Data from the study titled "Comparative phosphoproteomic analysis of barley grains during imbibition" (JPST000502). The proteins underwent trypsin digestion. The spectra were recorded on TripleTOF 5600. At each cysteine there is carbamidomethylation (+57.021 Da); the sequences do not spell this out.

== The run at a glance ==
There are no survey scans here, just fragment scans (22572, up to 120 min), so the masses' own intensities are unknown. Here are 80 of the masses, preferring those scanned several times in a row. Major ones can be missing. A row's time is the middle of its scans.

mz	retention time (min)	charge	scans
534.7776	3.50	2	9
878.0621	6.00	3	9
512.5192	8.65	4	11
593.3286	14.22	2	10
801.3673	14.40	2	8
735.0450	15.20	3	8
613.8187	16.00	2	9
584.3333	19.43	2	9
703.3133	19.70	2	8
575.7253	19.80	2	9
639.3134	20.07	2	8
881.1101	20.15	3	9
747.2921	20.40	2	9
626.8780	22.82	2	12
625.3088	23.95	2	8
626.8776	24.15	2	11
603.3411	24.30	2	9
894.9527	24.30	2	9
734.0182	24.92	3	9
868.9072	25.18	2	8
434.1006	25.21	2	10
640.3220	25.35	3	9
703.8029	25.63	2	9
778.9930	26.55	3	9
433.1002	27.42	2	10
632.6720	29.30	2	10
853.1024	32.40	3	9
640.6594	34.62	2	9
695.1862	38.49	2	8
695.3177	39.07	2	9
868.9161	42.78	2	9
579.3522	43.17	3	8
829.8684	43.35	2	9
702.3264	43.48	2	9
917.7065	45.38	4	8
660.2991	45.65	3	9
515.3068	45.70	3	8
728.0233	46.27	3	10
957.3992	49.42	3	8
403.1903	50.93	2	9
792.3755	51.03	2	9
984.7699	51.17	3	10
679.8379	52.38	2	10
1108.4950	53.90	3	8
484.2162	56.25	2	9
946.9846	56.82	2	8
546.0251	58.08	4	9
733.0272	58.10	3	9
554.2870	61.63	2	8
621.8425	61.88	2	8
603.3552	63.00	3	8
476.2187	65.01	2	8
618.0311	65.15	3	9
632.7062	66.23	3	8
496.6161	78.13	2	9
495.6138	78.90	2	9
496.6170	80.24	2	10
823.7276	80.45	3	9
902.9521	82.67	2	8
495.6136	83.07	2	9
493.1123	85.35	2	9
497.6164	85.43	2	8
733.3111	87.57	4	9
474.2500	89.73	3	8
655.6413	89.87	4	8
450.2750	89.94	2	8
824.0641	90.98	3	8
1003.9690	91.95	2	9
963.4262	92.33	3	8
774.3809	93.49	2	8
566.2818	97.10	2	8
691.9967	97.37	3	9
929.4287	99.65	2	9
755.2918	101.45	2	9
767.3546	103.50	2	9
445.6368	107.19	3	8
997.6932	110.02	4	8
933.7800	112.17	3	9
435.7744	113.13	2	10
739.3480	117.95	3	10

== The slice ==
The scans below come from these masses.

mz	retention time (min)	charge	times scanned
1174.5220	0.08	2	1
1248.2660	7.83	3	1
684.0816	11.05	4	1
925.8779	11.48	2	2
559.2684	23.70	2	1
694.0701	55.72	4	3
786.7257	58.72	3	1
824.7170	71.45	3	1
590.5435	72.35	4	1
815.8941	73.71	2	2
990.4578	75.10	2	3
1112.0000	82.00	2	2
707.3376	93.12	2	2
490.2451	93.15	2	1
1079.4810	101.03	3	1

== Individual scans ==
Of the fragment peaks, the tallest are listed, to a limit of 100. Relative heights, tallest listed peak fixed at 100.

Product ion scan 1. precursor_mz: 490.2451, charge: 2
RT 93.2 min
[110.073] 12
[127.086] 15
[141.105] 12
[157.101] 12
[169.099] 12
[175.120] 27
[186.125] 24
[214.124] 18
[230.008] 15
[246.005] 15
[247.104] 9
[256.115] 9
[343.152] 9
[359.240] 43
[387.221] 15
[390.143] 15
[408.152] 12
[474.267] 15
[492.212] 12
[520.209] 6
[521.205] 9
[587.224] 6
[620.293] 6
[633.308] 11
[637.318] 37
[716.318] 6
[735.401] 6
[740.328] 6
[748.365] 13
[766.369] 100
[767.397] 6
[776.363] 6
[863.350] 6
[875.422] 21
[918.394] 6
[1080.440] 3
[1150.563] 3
Peak labels:
- y1, 175.120
- a2, 186.125
- y3, 359.240
- y4, 474.267
- y5-NH3, 620.293
- y5, 637.318
- y6-H2O, 748.365
- y6, 766.369
Peptide matches: {"NVEYDAIR": 0.50, "NVEYDALR": 0.50}
These differ only by I and L, which have the same mass.

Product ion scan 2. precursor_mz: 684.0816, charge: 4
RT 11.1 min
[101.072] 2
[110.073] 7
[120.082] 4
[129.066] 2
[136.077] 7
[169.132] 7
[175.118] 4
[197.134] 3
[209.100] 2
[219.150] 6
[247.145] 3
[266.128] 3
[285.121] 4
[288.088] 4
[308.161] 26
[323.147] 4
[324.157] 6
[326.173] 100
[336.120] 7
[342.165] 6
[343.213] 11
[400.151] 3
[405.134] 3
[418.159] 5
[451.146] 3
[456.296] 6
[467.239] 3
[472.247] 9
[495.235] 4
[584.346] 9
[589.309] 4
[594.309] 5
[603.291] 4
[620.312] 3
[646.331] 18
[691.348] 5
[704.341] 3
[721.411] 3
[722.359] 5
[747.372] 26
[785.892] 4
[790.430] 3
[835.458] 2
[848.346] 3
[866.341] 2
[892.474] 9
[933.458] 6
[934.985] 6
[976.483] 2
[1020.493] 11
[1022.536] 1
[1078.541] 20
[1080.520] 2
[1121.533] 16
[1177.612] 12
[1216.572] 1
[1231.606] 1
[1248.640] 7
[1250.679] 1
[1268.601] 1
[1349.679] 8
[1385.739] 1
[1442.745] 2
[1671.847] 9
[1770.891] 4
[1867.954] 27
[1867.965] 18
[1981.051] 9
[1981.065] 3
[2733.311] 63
Peak labels:
- a2, 101.072
- H immonium, 110.073
- b2, 129.066
- Y immonium, 136.077
- y1, 175.118
- b4-H2O, 285.121
- internal GHQ, 323.147
- internal DGY, 336.120
- y3, 343.213
- b5-H2O, 400.151
- b5, 418.159
- internal DDGY, 451.146
- y4, 456.296
- y5, 584.346
- y12++, 589.309
- y6, 721.411
- y17++, 785.892
- y8, 835.458
- b9-H2O, 848.346
- b9, 866.341
- y9, 892.474
- y11, 1078.541
- y12, 1177.612
- y13-NH3, 1231.606
- y13, 1248.640
- y15, 1442.745
- y18, 1671.847
- y19, 1770.891
- y20, 1867.954
- y21, 1981.051
- p, 2733.311
Peptide matches: {"AGSSDDGYLPVTGAGHAVGEGGGHQLPAR": 0.99}
Probable second peptide in the scan: VFTSWTGGGAAASR, charge 2, m/z 684.34; its peaks: b2 247.145, y8 646.331, y9 747.372, y10 933.458, y11 1020.493, y12 1121.533, y13 1268.601

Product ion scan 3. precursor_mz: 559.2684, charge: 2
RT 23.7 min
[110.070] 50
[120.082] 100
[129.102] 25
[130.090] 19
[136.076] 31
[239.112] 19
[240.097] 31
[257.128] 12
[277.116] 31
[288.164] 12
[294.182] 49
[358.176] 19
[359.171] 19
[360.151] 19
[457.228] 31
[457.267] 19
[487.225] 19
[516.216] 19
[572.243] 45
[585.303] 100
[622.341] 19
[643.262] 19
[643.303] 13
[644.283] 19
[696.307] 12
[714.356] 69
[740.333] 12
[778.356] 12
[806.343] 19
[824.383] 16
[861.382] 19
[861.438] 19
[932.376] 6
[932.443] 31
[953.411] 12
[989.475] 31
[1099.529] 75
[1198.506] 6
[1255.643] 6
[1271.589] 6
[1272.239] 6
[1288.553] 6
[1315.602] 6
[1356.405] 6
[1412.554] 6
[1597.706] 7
Peak labels:
- F immonium, 120.082
- y1-H2O, 129.102
- Y immonium, 136.076
- b3-H2O, 239.112
- b3-NH3, 240.097
- b3, 257.128
- y2, 294.182
- b5-NH3, 516.216
- b6-H2O, 572.243
- y5, 585.303
- y6, 714.356
- b8-H2O, 806.343
- y8, 932.443
- b9-H2O, 953.411
- y9, 989.475
Peptide matches: {"QGAFEGAYFK": 0.99}

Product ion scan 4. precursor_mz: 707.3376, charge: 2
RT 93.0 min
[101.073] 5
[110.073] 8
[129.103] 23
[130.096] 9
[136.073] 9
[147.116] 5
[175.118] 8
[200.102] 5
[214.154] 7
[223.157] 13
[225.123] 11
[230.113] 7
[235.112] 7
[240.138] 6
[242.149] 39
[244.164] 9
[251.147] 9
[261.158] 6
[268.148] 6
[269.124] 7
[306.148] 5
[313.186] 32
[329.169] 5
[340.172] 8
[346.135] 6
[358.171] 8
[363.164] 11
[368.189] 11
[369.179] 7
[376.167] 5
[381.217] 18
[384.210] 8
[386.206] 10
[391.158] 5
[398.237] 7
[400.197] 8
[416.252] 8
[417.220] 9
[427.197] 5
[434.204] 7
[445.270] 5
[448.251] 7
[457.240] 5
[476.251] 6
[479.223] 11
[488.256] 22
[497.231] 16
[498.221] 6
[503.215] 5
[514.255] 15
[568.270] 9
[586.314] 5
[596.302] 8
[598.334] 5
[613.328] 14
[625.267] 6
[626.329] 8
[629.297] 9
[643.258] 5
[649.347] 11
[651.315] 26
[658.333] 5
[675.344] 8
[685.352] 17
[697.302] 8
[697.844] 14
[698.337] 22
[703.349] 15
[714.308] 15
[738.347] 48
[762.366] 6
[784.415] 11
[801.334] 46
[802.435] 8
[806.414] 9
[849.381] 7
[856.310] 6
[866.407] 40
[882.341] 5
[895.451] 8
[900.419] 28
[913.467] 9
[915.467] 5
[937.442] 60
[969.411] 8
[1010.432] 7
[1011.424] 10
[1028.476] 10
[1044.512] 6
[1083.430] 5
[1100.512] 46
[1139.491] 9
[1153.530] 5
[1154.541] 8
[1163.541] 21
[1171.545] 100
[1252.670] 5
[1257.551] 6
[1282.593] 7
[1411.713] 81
Peak labels:
- a2, 129.103
- b3-H2O, 240.138
- internal TQQ, 358.171
- b4-H2O, 368.189
- b4-NH3, 369.179
- b4, 386.206
- y4-H3PO4, 416.252
- y3, 427.197
- internal VTQQ, 457.240
- b5-NH3, 497.231
- b5, 514.255
- b6-NH3, 596.302
- b6, 613.328
- y5-H2O, 625.267
- y11++, 629.297
- y5, 643.258
- p-H2O++, 698.337
- y7-H3PO4, 703.349
- y6, 714.308
- y7, 801.334
- y8-H3PO4, 802.435
- y8, 900.419
- y9-NH3, 1011.424
- y9, 1028.476
- y10-NH3, 1139.491
- y11, 1257.551
Peptide matches: {"GVTQQVSAESS(+79.97)LK": 0.85, "GVTQQVSAES(+79.97)SLK": 0.15}
Same sequence; the site is what is uncertain.
Probable second peptide in the scan: LQAYAQSYANQR, charge 2, m/z 706.85; its peaks: y1 175.118, b2 242.149, b3 313.186, y3 417.220, b4 476.251, y4 488.256, b6 675.344, y7 866.407, y9 1100.512, y10 1171.545

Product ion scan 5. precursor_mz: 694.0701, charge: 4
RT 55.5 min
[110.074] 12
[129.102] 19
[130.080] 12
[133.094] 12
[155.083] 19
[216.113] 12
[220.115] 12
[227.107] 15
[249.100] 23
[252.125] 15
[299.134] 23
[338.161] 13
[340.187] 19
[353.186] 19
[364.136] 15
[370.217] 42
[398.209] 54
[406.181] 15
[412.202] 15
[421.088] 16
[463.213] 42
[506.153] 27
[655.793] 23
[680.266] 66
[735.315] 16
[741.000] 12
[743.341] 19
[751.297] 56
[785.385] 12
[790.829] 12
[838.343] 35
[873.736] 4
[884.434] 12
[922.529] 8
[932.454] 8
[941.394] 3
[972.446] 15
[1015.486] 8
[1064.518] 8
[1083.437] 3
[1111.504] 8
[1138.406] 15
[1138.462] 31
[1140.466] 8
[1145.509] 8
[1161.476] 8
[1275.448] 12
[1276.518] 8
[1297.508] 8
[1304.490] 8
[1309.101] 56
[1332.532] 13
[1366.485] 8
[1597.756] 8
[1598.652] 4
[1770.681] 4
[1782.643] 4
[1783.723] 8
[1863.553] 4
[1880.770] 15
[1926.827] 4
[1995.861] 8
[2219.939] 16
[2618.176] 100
Peak labels:
- H immonium, 110.074
- a2, 129.102
- internal PGSG, 299.134
- internal PEL, 340.187
- b5, 398.209
- y3, 406.181
- internal PWQ, 412.202
- y4, 463.213
- y6, 680.266
- internal PWQHGH, 743.341
- y7, 751.297
- y15-NH3++, 790.829
- y8, 838.343
- y11, 1138.462
- y25++, 1309.101
- y13, 1332.532
- y16, 1783.723
- y17, 1880.770
- y20, 2219.939
Peptide matches: {"GVPGSGVPELPWQHGHGGWSAGCGACR": 0.90}

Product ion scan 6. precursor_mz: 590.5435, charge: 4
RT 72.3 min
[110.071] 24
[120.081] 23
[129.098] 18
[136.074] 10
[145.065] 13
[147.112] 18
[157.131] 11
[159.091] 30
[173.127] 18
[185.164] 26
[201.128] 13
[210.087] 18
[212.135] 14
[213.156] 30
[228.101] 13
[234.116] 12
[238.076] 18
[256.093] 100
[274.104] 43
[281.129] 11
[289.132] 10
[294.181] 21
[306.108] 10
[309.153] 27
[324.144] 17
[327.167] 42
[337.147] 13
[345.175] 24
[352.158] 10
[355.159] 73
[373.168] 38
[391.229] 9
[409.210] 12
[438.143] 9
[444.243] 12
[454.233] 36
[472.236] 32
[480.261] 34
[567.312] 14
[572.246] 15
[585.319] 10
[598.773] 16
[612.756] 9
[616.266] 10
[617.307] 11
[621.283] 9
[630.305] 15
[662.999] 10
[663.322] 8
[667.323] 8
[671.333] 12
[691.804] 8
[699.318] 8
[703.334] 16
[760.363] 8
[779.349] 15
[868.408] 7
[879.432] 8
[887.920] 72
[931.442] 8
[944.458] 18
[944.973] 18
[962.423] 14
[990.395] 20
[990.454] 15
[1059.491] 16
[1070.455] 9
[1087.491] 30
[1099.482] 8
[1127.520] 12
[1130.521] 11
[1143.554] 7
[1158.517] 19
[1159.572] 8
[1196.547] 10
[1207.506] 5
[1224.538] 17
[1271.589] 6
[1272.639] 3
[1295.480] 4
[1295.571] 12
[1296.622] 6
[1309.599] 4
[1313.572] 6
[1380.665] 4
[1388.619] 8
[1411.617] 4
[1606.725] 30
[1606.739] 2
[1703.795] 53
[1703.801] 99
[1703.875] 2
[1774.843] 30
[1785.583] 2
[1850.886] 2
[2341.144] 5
Peak labels:
- H immonium, 110.071
- F immonium, 120.081
- Y immonium, 136.074
- y1, 147.112
- W immonium, 159.091
- b3-H2O, 256.093
- b3, 274.104
- y2, 294.181
- internal HW, 324.144
- a4, 345.175
- b4-H2O, 355.159
- b4, 373.168
- a5, 444.243
- b5-H2O, 454.233
- b5, 472.236
- y3, 480.261
- b6-H2O, 567.312
- b6, 585.319
- y16+++, 662.999
- y10++, 703.334
- y11++, 760.363
- y14++, 887.920
- b17-H2O++, 931.442
- y15++, 944.458
- y10-NH3, 1388.619
- y12, 1606.739
- y13, 1703.795
- y14, 1774.843
Peptide matches: {"N(+0.98)GTVVLAPSNPRDEYQHWFK": 0.98}

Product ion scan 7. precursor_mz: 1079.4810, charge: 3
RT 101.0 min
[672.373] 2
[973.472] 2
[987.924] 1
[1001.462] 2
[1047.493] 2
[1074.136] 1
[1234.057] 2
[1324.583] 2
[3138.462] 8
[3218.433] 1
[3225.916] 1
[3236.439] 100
Peak labels:
- y7, 672.373
- a10, 973.472
- b10, 1001.462
- b23-H3PO4++, 1234.057
- b13, 1324.583
- p, 3236.439
Peptide matches: {"RGANEEASSVHADEDLNGPYERS(+79.97)PNATAAK": 0.55}

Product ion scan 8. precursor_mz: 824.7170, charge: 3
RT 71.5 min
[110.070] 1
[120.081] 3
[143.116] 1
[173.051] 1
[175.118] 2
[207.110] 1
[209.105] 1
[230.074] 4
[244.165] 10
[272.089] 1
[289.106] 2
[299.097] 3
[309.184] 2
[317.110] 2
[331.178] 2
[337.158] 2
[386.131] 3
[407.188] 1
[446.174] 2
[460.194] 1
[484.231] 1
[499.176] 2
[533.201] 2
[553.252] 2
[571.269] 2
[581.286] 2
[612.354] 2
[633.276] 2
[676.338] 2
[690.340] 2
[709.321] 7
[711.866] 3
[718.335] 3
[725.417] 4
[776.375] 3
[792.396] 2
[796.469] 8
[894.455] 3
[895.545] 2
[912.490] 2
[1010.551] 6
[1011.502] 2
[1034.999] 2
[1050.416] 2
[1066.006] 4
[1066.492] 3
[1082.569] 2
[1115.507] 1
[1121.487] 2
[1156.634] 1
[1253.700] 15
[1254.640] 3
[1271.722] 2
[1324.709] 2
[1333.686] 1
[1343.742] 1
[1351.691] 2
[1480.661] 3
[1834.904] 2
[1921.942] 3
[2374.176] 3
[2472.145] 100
Peak labels:
- H immonium, 110.070
- F immonium, 120.081
- b3, 230.074
- y2, 244.165
- b4-H2O, 299.097
- b4, 317.110
- b5-H2O, 386.131
- internal FQHA, 484.231
- b6-H2O, 533.201
- y4, 581.286
- y5-H3PO4, 612.354
- y12++, 676.338
- y13++, 711.866
- y6-H3PO4, 725.417
- y7-H3PO4, 796.469
- y7, 894.455
- y8-H3PO4, 895.545
- y17-H3PO4++, 912.490
- y18++, 1034.999
- b10, 1050.416
- b21-H3PO4++, 1066.006
- b11, 1121.487
- y11-H3PO4, 1156.634
- y12-H3PO4, 1253.700
- y11, 1254.640
- y12-H2O, 1333.686
- y12, 1351.691
- y16, 1834.904
- y17, 1921.942
- p, 2472.145
Peptide matches: {"DGGSSFSFQHAPGGFVALERT(+79.97)PK": 0.99}

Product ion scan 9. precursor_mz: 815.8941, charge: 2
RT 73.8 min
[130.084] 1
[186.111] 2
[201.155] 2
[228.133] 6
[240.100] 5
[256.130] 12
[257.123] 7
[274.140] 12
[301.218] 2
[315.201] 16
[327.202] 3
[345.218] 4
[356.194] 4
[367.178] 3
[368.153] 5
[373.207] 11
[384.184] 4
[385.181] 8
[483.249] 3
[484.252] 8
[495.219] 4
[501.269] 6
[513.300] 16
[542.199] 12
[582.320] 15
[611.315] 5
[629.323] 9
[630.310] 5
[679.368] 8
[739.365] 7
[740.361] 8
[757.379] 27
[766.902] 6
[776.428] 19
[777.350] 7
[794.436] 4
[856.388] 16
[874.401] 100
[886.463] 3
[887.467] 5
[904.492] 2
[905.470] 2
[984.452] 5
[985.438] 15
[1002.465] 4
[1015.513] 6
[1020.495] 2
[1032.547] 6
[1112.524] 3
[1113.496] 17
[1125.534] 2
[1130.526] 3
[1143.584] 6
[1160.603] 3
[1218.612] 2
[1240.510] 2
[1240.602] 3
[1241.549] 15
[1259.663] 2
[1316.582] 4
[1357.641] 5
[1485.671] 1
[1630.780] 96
Peak labels:
- y1-NH3, 130.084
- internal VQ, 228.133
- b3-H2O, 256.130
- internal QQ, 257.123
- b3, 274.140
- y3, 315.201
- internal VVQ, 327.202
- b4, 373.207
- internal QQQ, 385.181
- b5-H2O, 483.249
- internal VQQQ, 484.252
- b5, 501.269
- y5, 513.300
- y6-H3PO4, 582.320
- b6-H2O, 611.315
- b6, 629.323
- y7-H3PO4, 679.368
- b7-H2O, 739.365
- b7-NH3, 740.361
- b7, 757.379
- p-H3PO4++, 766.902
- y8-H3PO4, 776.428
- y7, 777.350
- y8-H2O, 856.388
- y8, 874.401
- y9-H3PO4, 904.492
- y9-H2O, 984.452
- y9-NH3, 985.438
- y9, 1002.465
- b10-H3PO4, 1020.495
- y10-H3PO4, 1032.547
- y10-NH3, 1113.496
- y10, 1130.526
- y11-H3PO4, 1160.603
- b12-H3PO4, 1218.612
- y11-NH3, 1241.549
- y12-H3PO4, 1259.663
- b12, 1316.582
- y12, 1357.641
- p, 1630.780
Peptide matches: {"SSVVQQQPPS(+79.97)PTPAK": 0.98}

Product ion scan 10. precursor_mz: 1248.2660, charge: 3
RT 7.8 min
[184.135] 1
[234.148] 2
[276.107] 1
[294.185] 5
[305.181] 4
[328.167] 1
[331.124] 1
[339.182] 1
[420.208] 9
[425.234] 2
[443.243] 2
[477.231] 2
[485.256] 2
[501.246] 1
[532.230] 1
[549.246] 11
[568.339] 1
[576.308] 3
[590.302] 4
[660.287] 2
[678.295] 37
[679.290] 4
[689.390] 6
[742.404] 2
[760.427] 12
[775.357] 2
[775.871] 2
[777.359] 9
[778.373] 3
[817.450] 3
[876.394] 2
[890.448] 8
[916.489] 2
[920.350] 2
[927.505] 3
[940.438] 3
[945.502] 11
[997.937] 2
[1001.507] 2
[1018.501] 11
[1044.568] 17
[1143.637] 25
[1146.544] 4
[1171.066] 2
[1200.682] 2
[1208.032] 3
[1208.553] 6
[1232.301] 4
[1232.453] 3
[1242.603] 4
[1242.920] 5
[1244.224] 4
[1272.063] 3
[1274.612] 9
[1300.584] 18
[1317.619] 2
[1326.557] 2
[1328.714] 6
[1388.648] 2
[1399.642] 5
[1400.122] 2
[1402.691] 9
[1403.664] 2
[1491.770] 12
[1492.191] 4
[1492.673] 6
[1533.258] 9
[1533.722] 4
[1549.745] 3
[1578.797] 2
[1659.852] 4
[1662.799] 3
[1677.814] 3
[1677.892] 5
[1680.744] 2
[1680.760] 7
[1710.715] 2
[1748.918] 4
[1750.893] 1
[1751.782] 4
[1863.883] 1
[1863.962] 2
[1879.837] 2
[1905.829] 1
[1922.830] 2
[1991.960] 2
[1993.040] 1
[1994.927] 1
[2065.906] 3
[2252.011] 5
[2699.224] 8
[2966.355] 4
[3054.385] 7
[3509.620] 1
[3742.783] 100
Peak labels:
- y2, 234.148
- y3, 305.181
- y4, 420.208
- b4-H2O, 425.234
- b4, 443.243
- internal VTEF, 477.231
- y9-NH3++, 501.246
- y5-NH3, 532.230
- y5, 549.246
- y6-H2O, 660.287
- y6, 678.295
- b6, 689.390
- b7-H2O, 742.404
- b7, 760.427
- y7, 777.359
- b8, 817.450
- y15++, 876.394
- y8, 890.448
- b9-H2O, 927.505
- y16++, 940.438
- b9, 945.502
- y17++, 997.937
- y9, 1018.501
- b10, 1044.568
- b11, 1143.637
- y10, 1146.544
- b12, 1200.682
- y21++, 1208.032
- p-NH3+++, 1242.603
- y22++, 1272.063
- y11, 1274.612
- y23++, 1300.584
- b13, 1328.714
- y25++, 1399.642
- y12, 1402.691
- b14, 1491.770
- y27++, 1492.191
- y13, 1533.722
- b15, 1578.797
- b16-H2O, 1659.852
- b16, 1677.892
- y14, 1680.760
- b17, 1748.918
- y15, 1751.782
- b18, 1863.962
- y16, 1879.837
- y18, 2065.906
- y20, 2252.011
- y24, 2699.224
- y27-NH3, 2966.355
- y28, 3054.385
- b32, 3509.620
- p, 3742.783
Peptide matches: {"IVTEFVAGQVVGQYSVADQAM(+15.99)MQQQQLVEEDASK": 0.75, "IVTEFVAGQVVGQYSVADQAMM(+15.99)QQQQLVEEDASK": 0.25}
Same sequence; the site is what is uncertain.

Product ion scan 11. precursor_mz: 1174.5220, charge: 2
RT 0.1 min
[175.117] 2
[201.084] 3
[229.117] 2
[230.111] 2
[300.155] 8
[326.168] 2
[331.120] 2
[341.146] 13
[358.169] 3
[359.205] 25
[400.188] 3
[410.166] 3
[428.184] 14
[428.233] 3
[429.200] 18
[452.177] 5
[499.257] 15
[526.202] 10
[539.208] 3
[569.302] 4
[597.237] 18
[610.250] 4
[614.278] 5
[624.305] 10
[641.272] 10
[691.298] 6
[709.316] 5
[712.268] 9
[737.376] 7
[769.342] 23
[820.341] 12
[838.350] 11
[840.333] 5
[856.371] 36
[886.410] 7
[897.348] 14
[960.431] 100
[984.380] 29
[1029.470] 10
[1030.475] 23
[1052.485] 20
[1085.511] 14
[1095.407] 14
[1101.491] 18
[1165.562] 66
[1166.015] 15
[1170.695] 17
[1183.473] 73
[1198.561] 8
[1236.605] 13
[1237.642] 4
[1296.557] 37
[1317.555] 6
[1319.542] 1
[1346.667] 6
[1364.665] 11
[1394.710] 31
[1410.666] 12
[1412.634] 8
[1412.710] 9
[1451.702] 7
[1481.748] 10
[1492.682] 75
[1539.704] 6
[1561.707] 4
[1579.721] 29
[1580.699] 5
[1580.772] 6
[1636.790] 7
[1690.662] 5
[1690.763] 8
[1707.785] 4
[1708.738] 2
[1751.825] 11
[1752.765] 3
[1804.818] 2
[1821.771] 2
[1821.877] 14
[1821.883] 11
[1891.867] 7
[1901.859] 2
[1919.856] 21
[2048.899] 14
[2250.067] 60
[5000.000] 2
Peak labels:
- y1, 175.117
- b2, 201.084
- internal EV, 229.117
- b3, 300.155
- internal PDQ, 341.146
- y3, 359.205
- y4-H3PO4, 428.233
- b4, 429.200
- y5-H3PO4, 499.257
- y4, 526.202
- y5, 597.237
- y6-H3PO4, 614.278
- b6, 641.272
- y6, 712.268
- b7, 769.342
- b8-H2O, 838.350
- y8, 840.333
- b8, 856.371
- y10-H3PO4, 886.410
- y9, 897.348
- y19++, 960.431
- y10, 984.380
- b10, 1052.485
- y12-H3PO4, 1085.511
- y11-NH3, 1095.407
- b11, 1165.562
- p-NH3++, 1166.015
- y12, 1183.473
- y13-H3PO4, 1198.561
- b12, 1236.605
- y13, 1296.557
- b13-H2O, 1346.667
- b13, 1364.665
- y15-H3PO4, 1394.710
- b14, 1451.702
- y16-H3PO4, 1481.748
- y15, 1492.682
- y16-H2O, 1561.707
- y16, 1579.721
- b17, 1636.790
- y17-NH3, 1690.763
- y17, 1707.785
- b18, 1751.825
- b19-H2O, 1804.818
- y19-H3PO4, 1821.877
- b20-H3PO4, 1891.867
- y19-H2O, 1901.859
- y19, 1919.856
- y20, 2048.899
Peptide matches: {"AEVEPDQSPVIAQSGGADAS(+79.97)PSR": 0.99}

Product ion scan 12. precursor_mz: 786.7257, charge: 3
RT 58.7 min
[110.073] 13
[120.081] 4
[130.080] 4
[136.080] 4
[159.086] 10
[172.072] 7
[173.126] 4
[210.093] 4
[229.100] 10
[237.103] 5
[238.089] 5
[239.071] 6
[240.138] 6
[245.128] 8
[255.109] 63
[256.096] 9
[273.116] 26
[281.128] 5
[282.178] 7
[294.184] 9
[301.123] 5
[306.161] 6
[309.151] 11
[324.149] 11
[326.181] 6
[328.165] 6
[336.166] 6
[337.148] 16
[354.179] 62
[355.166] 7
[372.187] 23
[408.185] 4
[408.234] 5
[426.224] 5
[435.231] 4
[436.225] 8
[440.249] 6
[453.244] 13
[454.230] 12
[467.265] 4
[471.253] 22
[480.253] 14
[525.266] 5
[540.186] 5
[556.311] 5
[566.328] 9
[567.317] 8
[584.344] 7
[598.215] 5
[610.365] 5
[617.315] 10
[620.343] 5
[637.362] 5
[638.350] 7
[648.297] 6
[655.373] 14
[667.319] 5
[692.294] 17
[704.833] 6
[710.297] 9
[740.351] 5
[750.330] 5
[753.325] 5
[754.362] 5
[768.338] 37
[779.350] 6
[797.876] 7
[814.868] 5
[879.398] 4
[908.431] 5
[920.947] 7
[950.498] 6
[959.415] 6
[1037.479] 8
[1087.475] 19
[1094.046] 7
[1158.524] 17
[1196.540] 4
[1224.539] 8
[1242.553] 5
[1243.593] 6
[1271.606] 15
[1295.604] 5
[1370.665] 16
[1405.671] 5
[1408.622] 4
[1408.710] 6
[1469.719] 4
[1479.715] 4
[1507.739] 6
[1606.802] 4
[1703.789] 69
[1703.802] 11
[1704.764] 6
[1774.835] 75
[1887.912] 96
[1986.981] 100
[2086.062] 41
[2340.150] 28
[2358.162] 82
Against scan 6, the neutral mass is about 0.99 Da lighter. The peaks in common include that scan's y2, y3, y13 and y14. Moved by the same mass: scan 6's b3 to 273.116, b4 to 372.187, b5 to 471.253.
Peak labels:
- H immonium, 110.073
- F immonium, 120.081
- b2, 172.072
- a3, 245.128
- b3-H2O, 255.109
- b3-NH3, 256.096
- b3, 273.116
- internal LAP, 282.178
- y2, 294.184
- b4-H2O, 354.179
- b4-NH3, 355.166
- b4, 372.187
- b5-H2O, 453.244
- b5-NH3, 454.230
- b5, 471.253
- y3, 480.253
- b6-H2O, 566.328
- b6-NH3, 567.317
- b6, 584.344
- y4, 617.315
- b7-H2O, 637.362
- b7-NH3, 638.350
- b7, 655.373
- internal PSNPRD, 667.319
- y14-NH3++, 879.398
- y6, 908.431
- y7, 1037.479
- y18++, 1094.046
- y10, 1405.671
- y13, 1703.789
- y14, 1774.835
- y15, 1887.912
- y16, 1986.981
- y17, 2086.062
- p, 2358.162
Peptide matches: {"NGTVVLAPSNPRDEYQHWFK": 0.99}

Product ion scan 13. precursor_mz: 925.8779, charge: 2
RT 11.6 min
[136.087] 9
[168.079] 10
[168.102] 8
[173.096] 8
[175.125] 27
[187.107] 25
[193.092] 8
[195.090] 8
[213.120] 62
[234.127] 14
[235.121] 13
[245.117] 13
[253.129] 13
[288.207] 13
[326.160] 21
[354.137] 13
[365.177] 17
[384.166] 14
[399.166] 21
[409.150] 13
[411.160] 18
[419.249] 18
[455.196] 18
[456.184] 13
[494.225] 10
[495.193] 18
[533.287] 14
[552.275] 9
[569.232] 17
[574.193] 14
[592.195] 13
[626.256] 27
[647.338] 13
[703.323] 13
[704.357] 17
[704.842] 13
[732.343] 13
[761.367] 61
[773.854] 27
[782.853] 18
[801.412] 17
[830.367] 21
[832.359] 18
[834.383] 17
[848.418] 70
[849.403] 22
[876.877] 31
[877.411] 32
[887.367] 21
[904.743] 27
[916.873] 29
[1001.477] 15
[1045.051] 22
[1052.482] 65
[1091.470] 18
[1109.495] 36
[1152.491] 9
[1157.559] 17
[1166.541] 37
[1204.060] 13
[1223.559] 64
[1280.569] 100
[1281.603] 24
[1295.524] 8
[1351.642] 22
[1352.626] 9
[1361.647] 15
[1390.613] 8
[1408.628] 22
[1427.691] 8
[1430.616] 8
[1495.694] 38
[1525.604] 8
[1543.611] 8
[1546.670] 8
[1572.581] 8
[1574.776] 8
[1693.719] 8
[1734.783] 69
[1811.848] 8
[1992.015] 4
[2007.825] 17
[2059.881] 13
Peak labels:
- y2, 288.207
- y3, 419.249
- y4, 533.287
- y5, 647.338
- y6, 704.357
- y7, 761.367
- y18-H3PO4++, 782.853
- y8, 848.418
- p-H3PO4++, 876.877
- p-H2O++, 916.873
- y10, 1052.482
- y11, 1109.495
- y12, 1166.541
- y13, 1223.559
- y14, 1280.569
- y15, 1351.642
- y16-H2O, 1390.613
- y16, 1408.628
- y17, 1495.694
Peptide matches: {"TSS(+79.97)SGAGGGGGFSGGNNMLR": 0.35, "TSSS(+79.97)GAGGGGGFSGGNNMLR": 0.35, "TS(+79.97)SSGAGGGGGFSGGNNMLR": 0.15, "T(+79.97)SSSGAGGGGGFSGGNNMLR": 0.15}
Same sequence; the site is what is uncertain.

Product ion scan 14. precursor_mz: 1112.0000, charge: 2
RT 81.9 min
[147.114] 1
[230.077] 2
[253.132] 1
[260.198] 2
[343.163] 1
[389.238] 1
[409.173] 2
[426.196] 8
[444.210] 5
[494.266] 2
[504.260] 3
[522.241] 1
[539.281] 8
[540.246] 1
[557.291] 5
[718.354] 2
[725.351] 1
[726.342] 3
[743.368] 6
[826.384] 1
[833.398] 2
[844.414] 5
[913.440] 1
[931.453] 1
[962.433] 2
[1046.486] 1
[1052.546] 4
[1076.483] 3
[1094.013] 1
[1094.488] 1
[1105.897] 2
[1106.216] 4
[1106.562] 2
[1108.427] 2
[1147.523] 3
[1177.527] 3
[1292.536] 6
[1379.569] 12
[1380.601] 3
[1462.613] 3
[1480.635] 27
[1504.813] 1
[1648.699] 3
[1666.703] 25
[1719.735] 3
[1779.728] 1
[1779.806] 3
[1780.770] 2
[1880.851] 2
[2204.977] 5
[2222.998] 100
Peak labels:
- y1, 147.114
- b2, 230.077
- y2, 260.198
- b3, 343.163
- y3, 389.238
- b4-H2O, 426.196
- b4, 444.210
- y4, 504.260
- b5-H2O, 539.281
- b5, 557.291
- y6, 718.354
- b6-H2O, 725.351
- b6-NH3, 726.342
- b6, 743.368
- y7, 833.398
- b7, 844.414
- b8-H2O, 913.440
- b8, 931.453
- y8, 962.433
- b9, 1046.486
- y9, 1076.483
- b10, 1147.523
- y10, 1177.527
- y11, 1292.536
- y12, 1379.569
- y13-H2O, 1462.613
- y13, 1480.635
- y14-H2O, 1648.699
- y14, 1666.703
- b15, 1719.735
- y15, 1779.806
- y16, 1880.851
- p, 2222.998
Peptide matches: {"DNLTLWTSDTNEDDVDEIK": 0.99}

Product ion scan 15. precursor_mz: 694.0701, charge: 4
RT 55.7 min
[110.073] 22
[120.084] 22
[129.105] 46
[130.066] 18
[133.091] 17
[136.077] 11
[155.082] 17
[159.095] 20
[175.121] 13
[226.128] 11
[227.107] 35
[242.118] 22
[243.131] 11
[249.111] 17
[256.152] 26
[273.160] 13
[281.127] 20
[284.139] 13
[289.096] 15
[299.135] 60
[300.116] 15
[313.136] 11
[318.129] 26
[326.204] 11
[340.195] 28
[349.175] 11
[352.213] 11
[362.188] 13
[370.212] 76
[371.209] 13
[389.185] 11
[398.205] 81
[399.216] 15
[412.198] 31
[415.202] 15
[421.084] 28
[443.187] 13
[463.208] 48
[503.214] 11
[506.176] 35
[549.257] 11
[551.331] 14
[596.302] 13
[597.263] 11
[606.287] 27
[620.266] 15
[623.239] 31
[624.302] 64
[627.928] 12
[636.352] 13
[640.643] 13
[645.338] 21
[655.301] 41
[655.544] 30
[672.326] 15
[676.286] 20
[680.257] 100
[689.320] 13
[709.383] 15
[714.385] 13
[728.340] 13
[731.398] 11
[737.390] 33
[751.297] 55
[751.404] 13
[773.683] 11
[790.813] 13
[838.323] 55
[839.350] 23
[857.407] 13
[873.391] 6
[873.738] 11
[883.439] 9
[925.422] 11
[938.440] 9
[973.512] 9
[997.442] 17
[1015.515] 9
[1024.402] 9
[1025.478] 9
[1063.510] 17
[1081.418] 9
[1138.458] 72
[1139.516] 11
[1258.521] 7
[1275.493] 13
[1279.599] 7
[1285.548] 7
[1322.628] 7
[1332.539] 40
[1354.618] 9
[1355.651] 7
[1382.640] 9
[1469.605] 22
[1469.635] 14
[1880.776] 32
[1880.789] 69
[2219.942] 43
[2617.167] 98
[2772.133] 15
The same precursor as scan 5 and at about the same time. Shared peaks include scan 5's b5, y4, y6, y7, y11, y13, y17 and y20.
Peak labels:
- H immonium, 110.073
- y1, 175.121
- internal AGC, 289.096
- internal PGSG, 299.135
- y2-NH3, 318.129
- b5, 398.205
- internal PWQ, 412.198
- y4, 463.208
- internal PWQH, 549.257
- y5, 623.239
- y6, 680.257
- y7, 751.297
- y21+++, 773.683
- y15-NH3++, 790.813
- y8, 838.323
- y18++, 997.442
- y9, 1024.402
- y10, 1081.418
- y11, 1138.458
- y12, 1275.493
- y13, 1332.539
- y14, 1469.605
- y17, 1880.776
- y20, 2219.942
- y25, 2617.167
Peptide matches: {"GVPGSGVPELPWQHGHGGWSAGCGACR": 0.99}

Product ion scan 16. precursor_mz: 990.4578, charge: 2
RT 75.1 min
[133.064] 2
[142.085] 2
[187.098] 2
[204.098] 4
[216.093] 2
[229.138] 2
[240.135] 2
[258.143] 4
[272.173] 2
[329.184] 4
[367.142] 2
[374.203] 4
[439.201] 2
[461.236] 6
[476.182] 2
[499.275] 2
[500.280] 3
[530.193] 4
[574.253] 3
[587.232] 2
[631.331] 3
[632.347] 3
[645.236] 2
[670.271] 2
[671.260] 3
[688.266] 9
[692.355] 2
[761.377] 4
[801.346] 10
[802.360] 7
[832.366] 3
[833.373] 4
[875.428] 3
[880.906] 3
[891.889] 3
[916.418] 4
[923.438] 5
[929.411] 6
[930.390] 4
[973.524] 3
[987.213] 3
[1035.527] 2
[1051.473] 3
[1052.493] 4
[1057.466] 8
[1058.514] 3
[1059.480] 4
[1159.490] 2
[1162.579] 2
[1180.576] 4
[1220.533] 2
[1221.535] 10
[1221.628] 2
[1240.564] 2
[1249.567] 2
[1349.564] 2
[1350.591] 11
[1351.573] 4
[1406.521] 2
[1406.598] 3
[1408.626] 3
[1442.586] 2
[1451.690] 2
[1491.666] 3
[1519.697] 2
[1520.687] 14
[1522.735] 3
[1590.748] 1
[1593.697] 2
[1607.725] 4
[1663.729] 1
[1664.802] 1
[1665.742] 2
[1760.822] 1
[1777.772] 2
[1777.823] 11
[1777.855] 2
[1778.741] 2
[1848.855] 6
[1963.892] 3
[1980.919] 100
Peak labels:
- y2, 204.098
- b3, 367.142
- y4, 374.203
- y5, 461.236
- b4, 530.193
- y7, 631.331
- b6, 688.266
- b7, 801.346
- b15++, 832.366
- y9, 923.438
- b8, 929.411
- b9, 1057.466
- b10, 1220.533
- b11, 1349.564
- b12, 1406.598
- b13, 1519.697
- b15, 1663.729
Peptide matches: {"DHNYSALQQYEGISGLAN": 0.99}

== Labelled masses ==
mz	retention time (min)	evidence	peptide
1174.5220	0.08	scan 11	AEVEPDQSPVIAQSGGADAS(+79.97)PSR
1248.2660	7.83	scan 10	IVTEFVAGQVVGQYSVADQAM(+15.99)MQQQQLVEEDASK (site uncertain)
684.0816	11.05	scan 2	AGSSDDGYLPVTGAGHAVGEGGGHQLPAR
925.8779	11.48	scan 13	TSS(+79.97)SGAGGGGGFSGGNNMLR (site uncertain)
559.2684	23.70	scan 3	QGAFEGAYFK
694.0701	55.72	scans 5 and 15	GVPGSGVPELPWQHGHGGWSAGCGACR
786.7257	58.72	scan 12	NGTVVLAPSNPRDEYQHWFK
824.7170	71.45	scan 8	DGGSSFSFQHAPGGFVALERT(+79.97)PK
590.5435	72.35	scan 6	N(+0.98)GTVVLAPSNPRDEYQHWFK
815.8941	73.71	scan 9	SSVVQQQPPS(+79.97)PTPAK
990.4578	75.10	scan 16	DHNYSALQQYEGISGLAN
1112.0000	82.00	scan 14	DNLTLWTSDTNEDDVDEIK
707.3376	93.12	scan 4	GVTQQVSAESS(+79.97)LK (site uncertain)
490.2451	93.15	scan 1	NVEYDAIR (I or L uncertain)
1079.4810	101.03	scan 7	RGANEEASSVHADEDLNGPYERS(+79.97)PNATAAK (uncertain)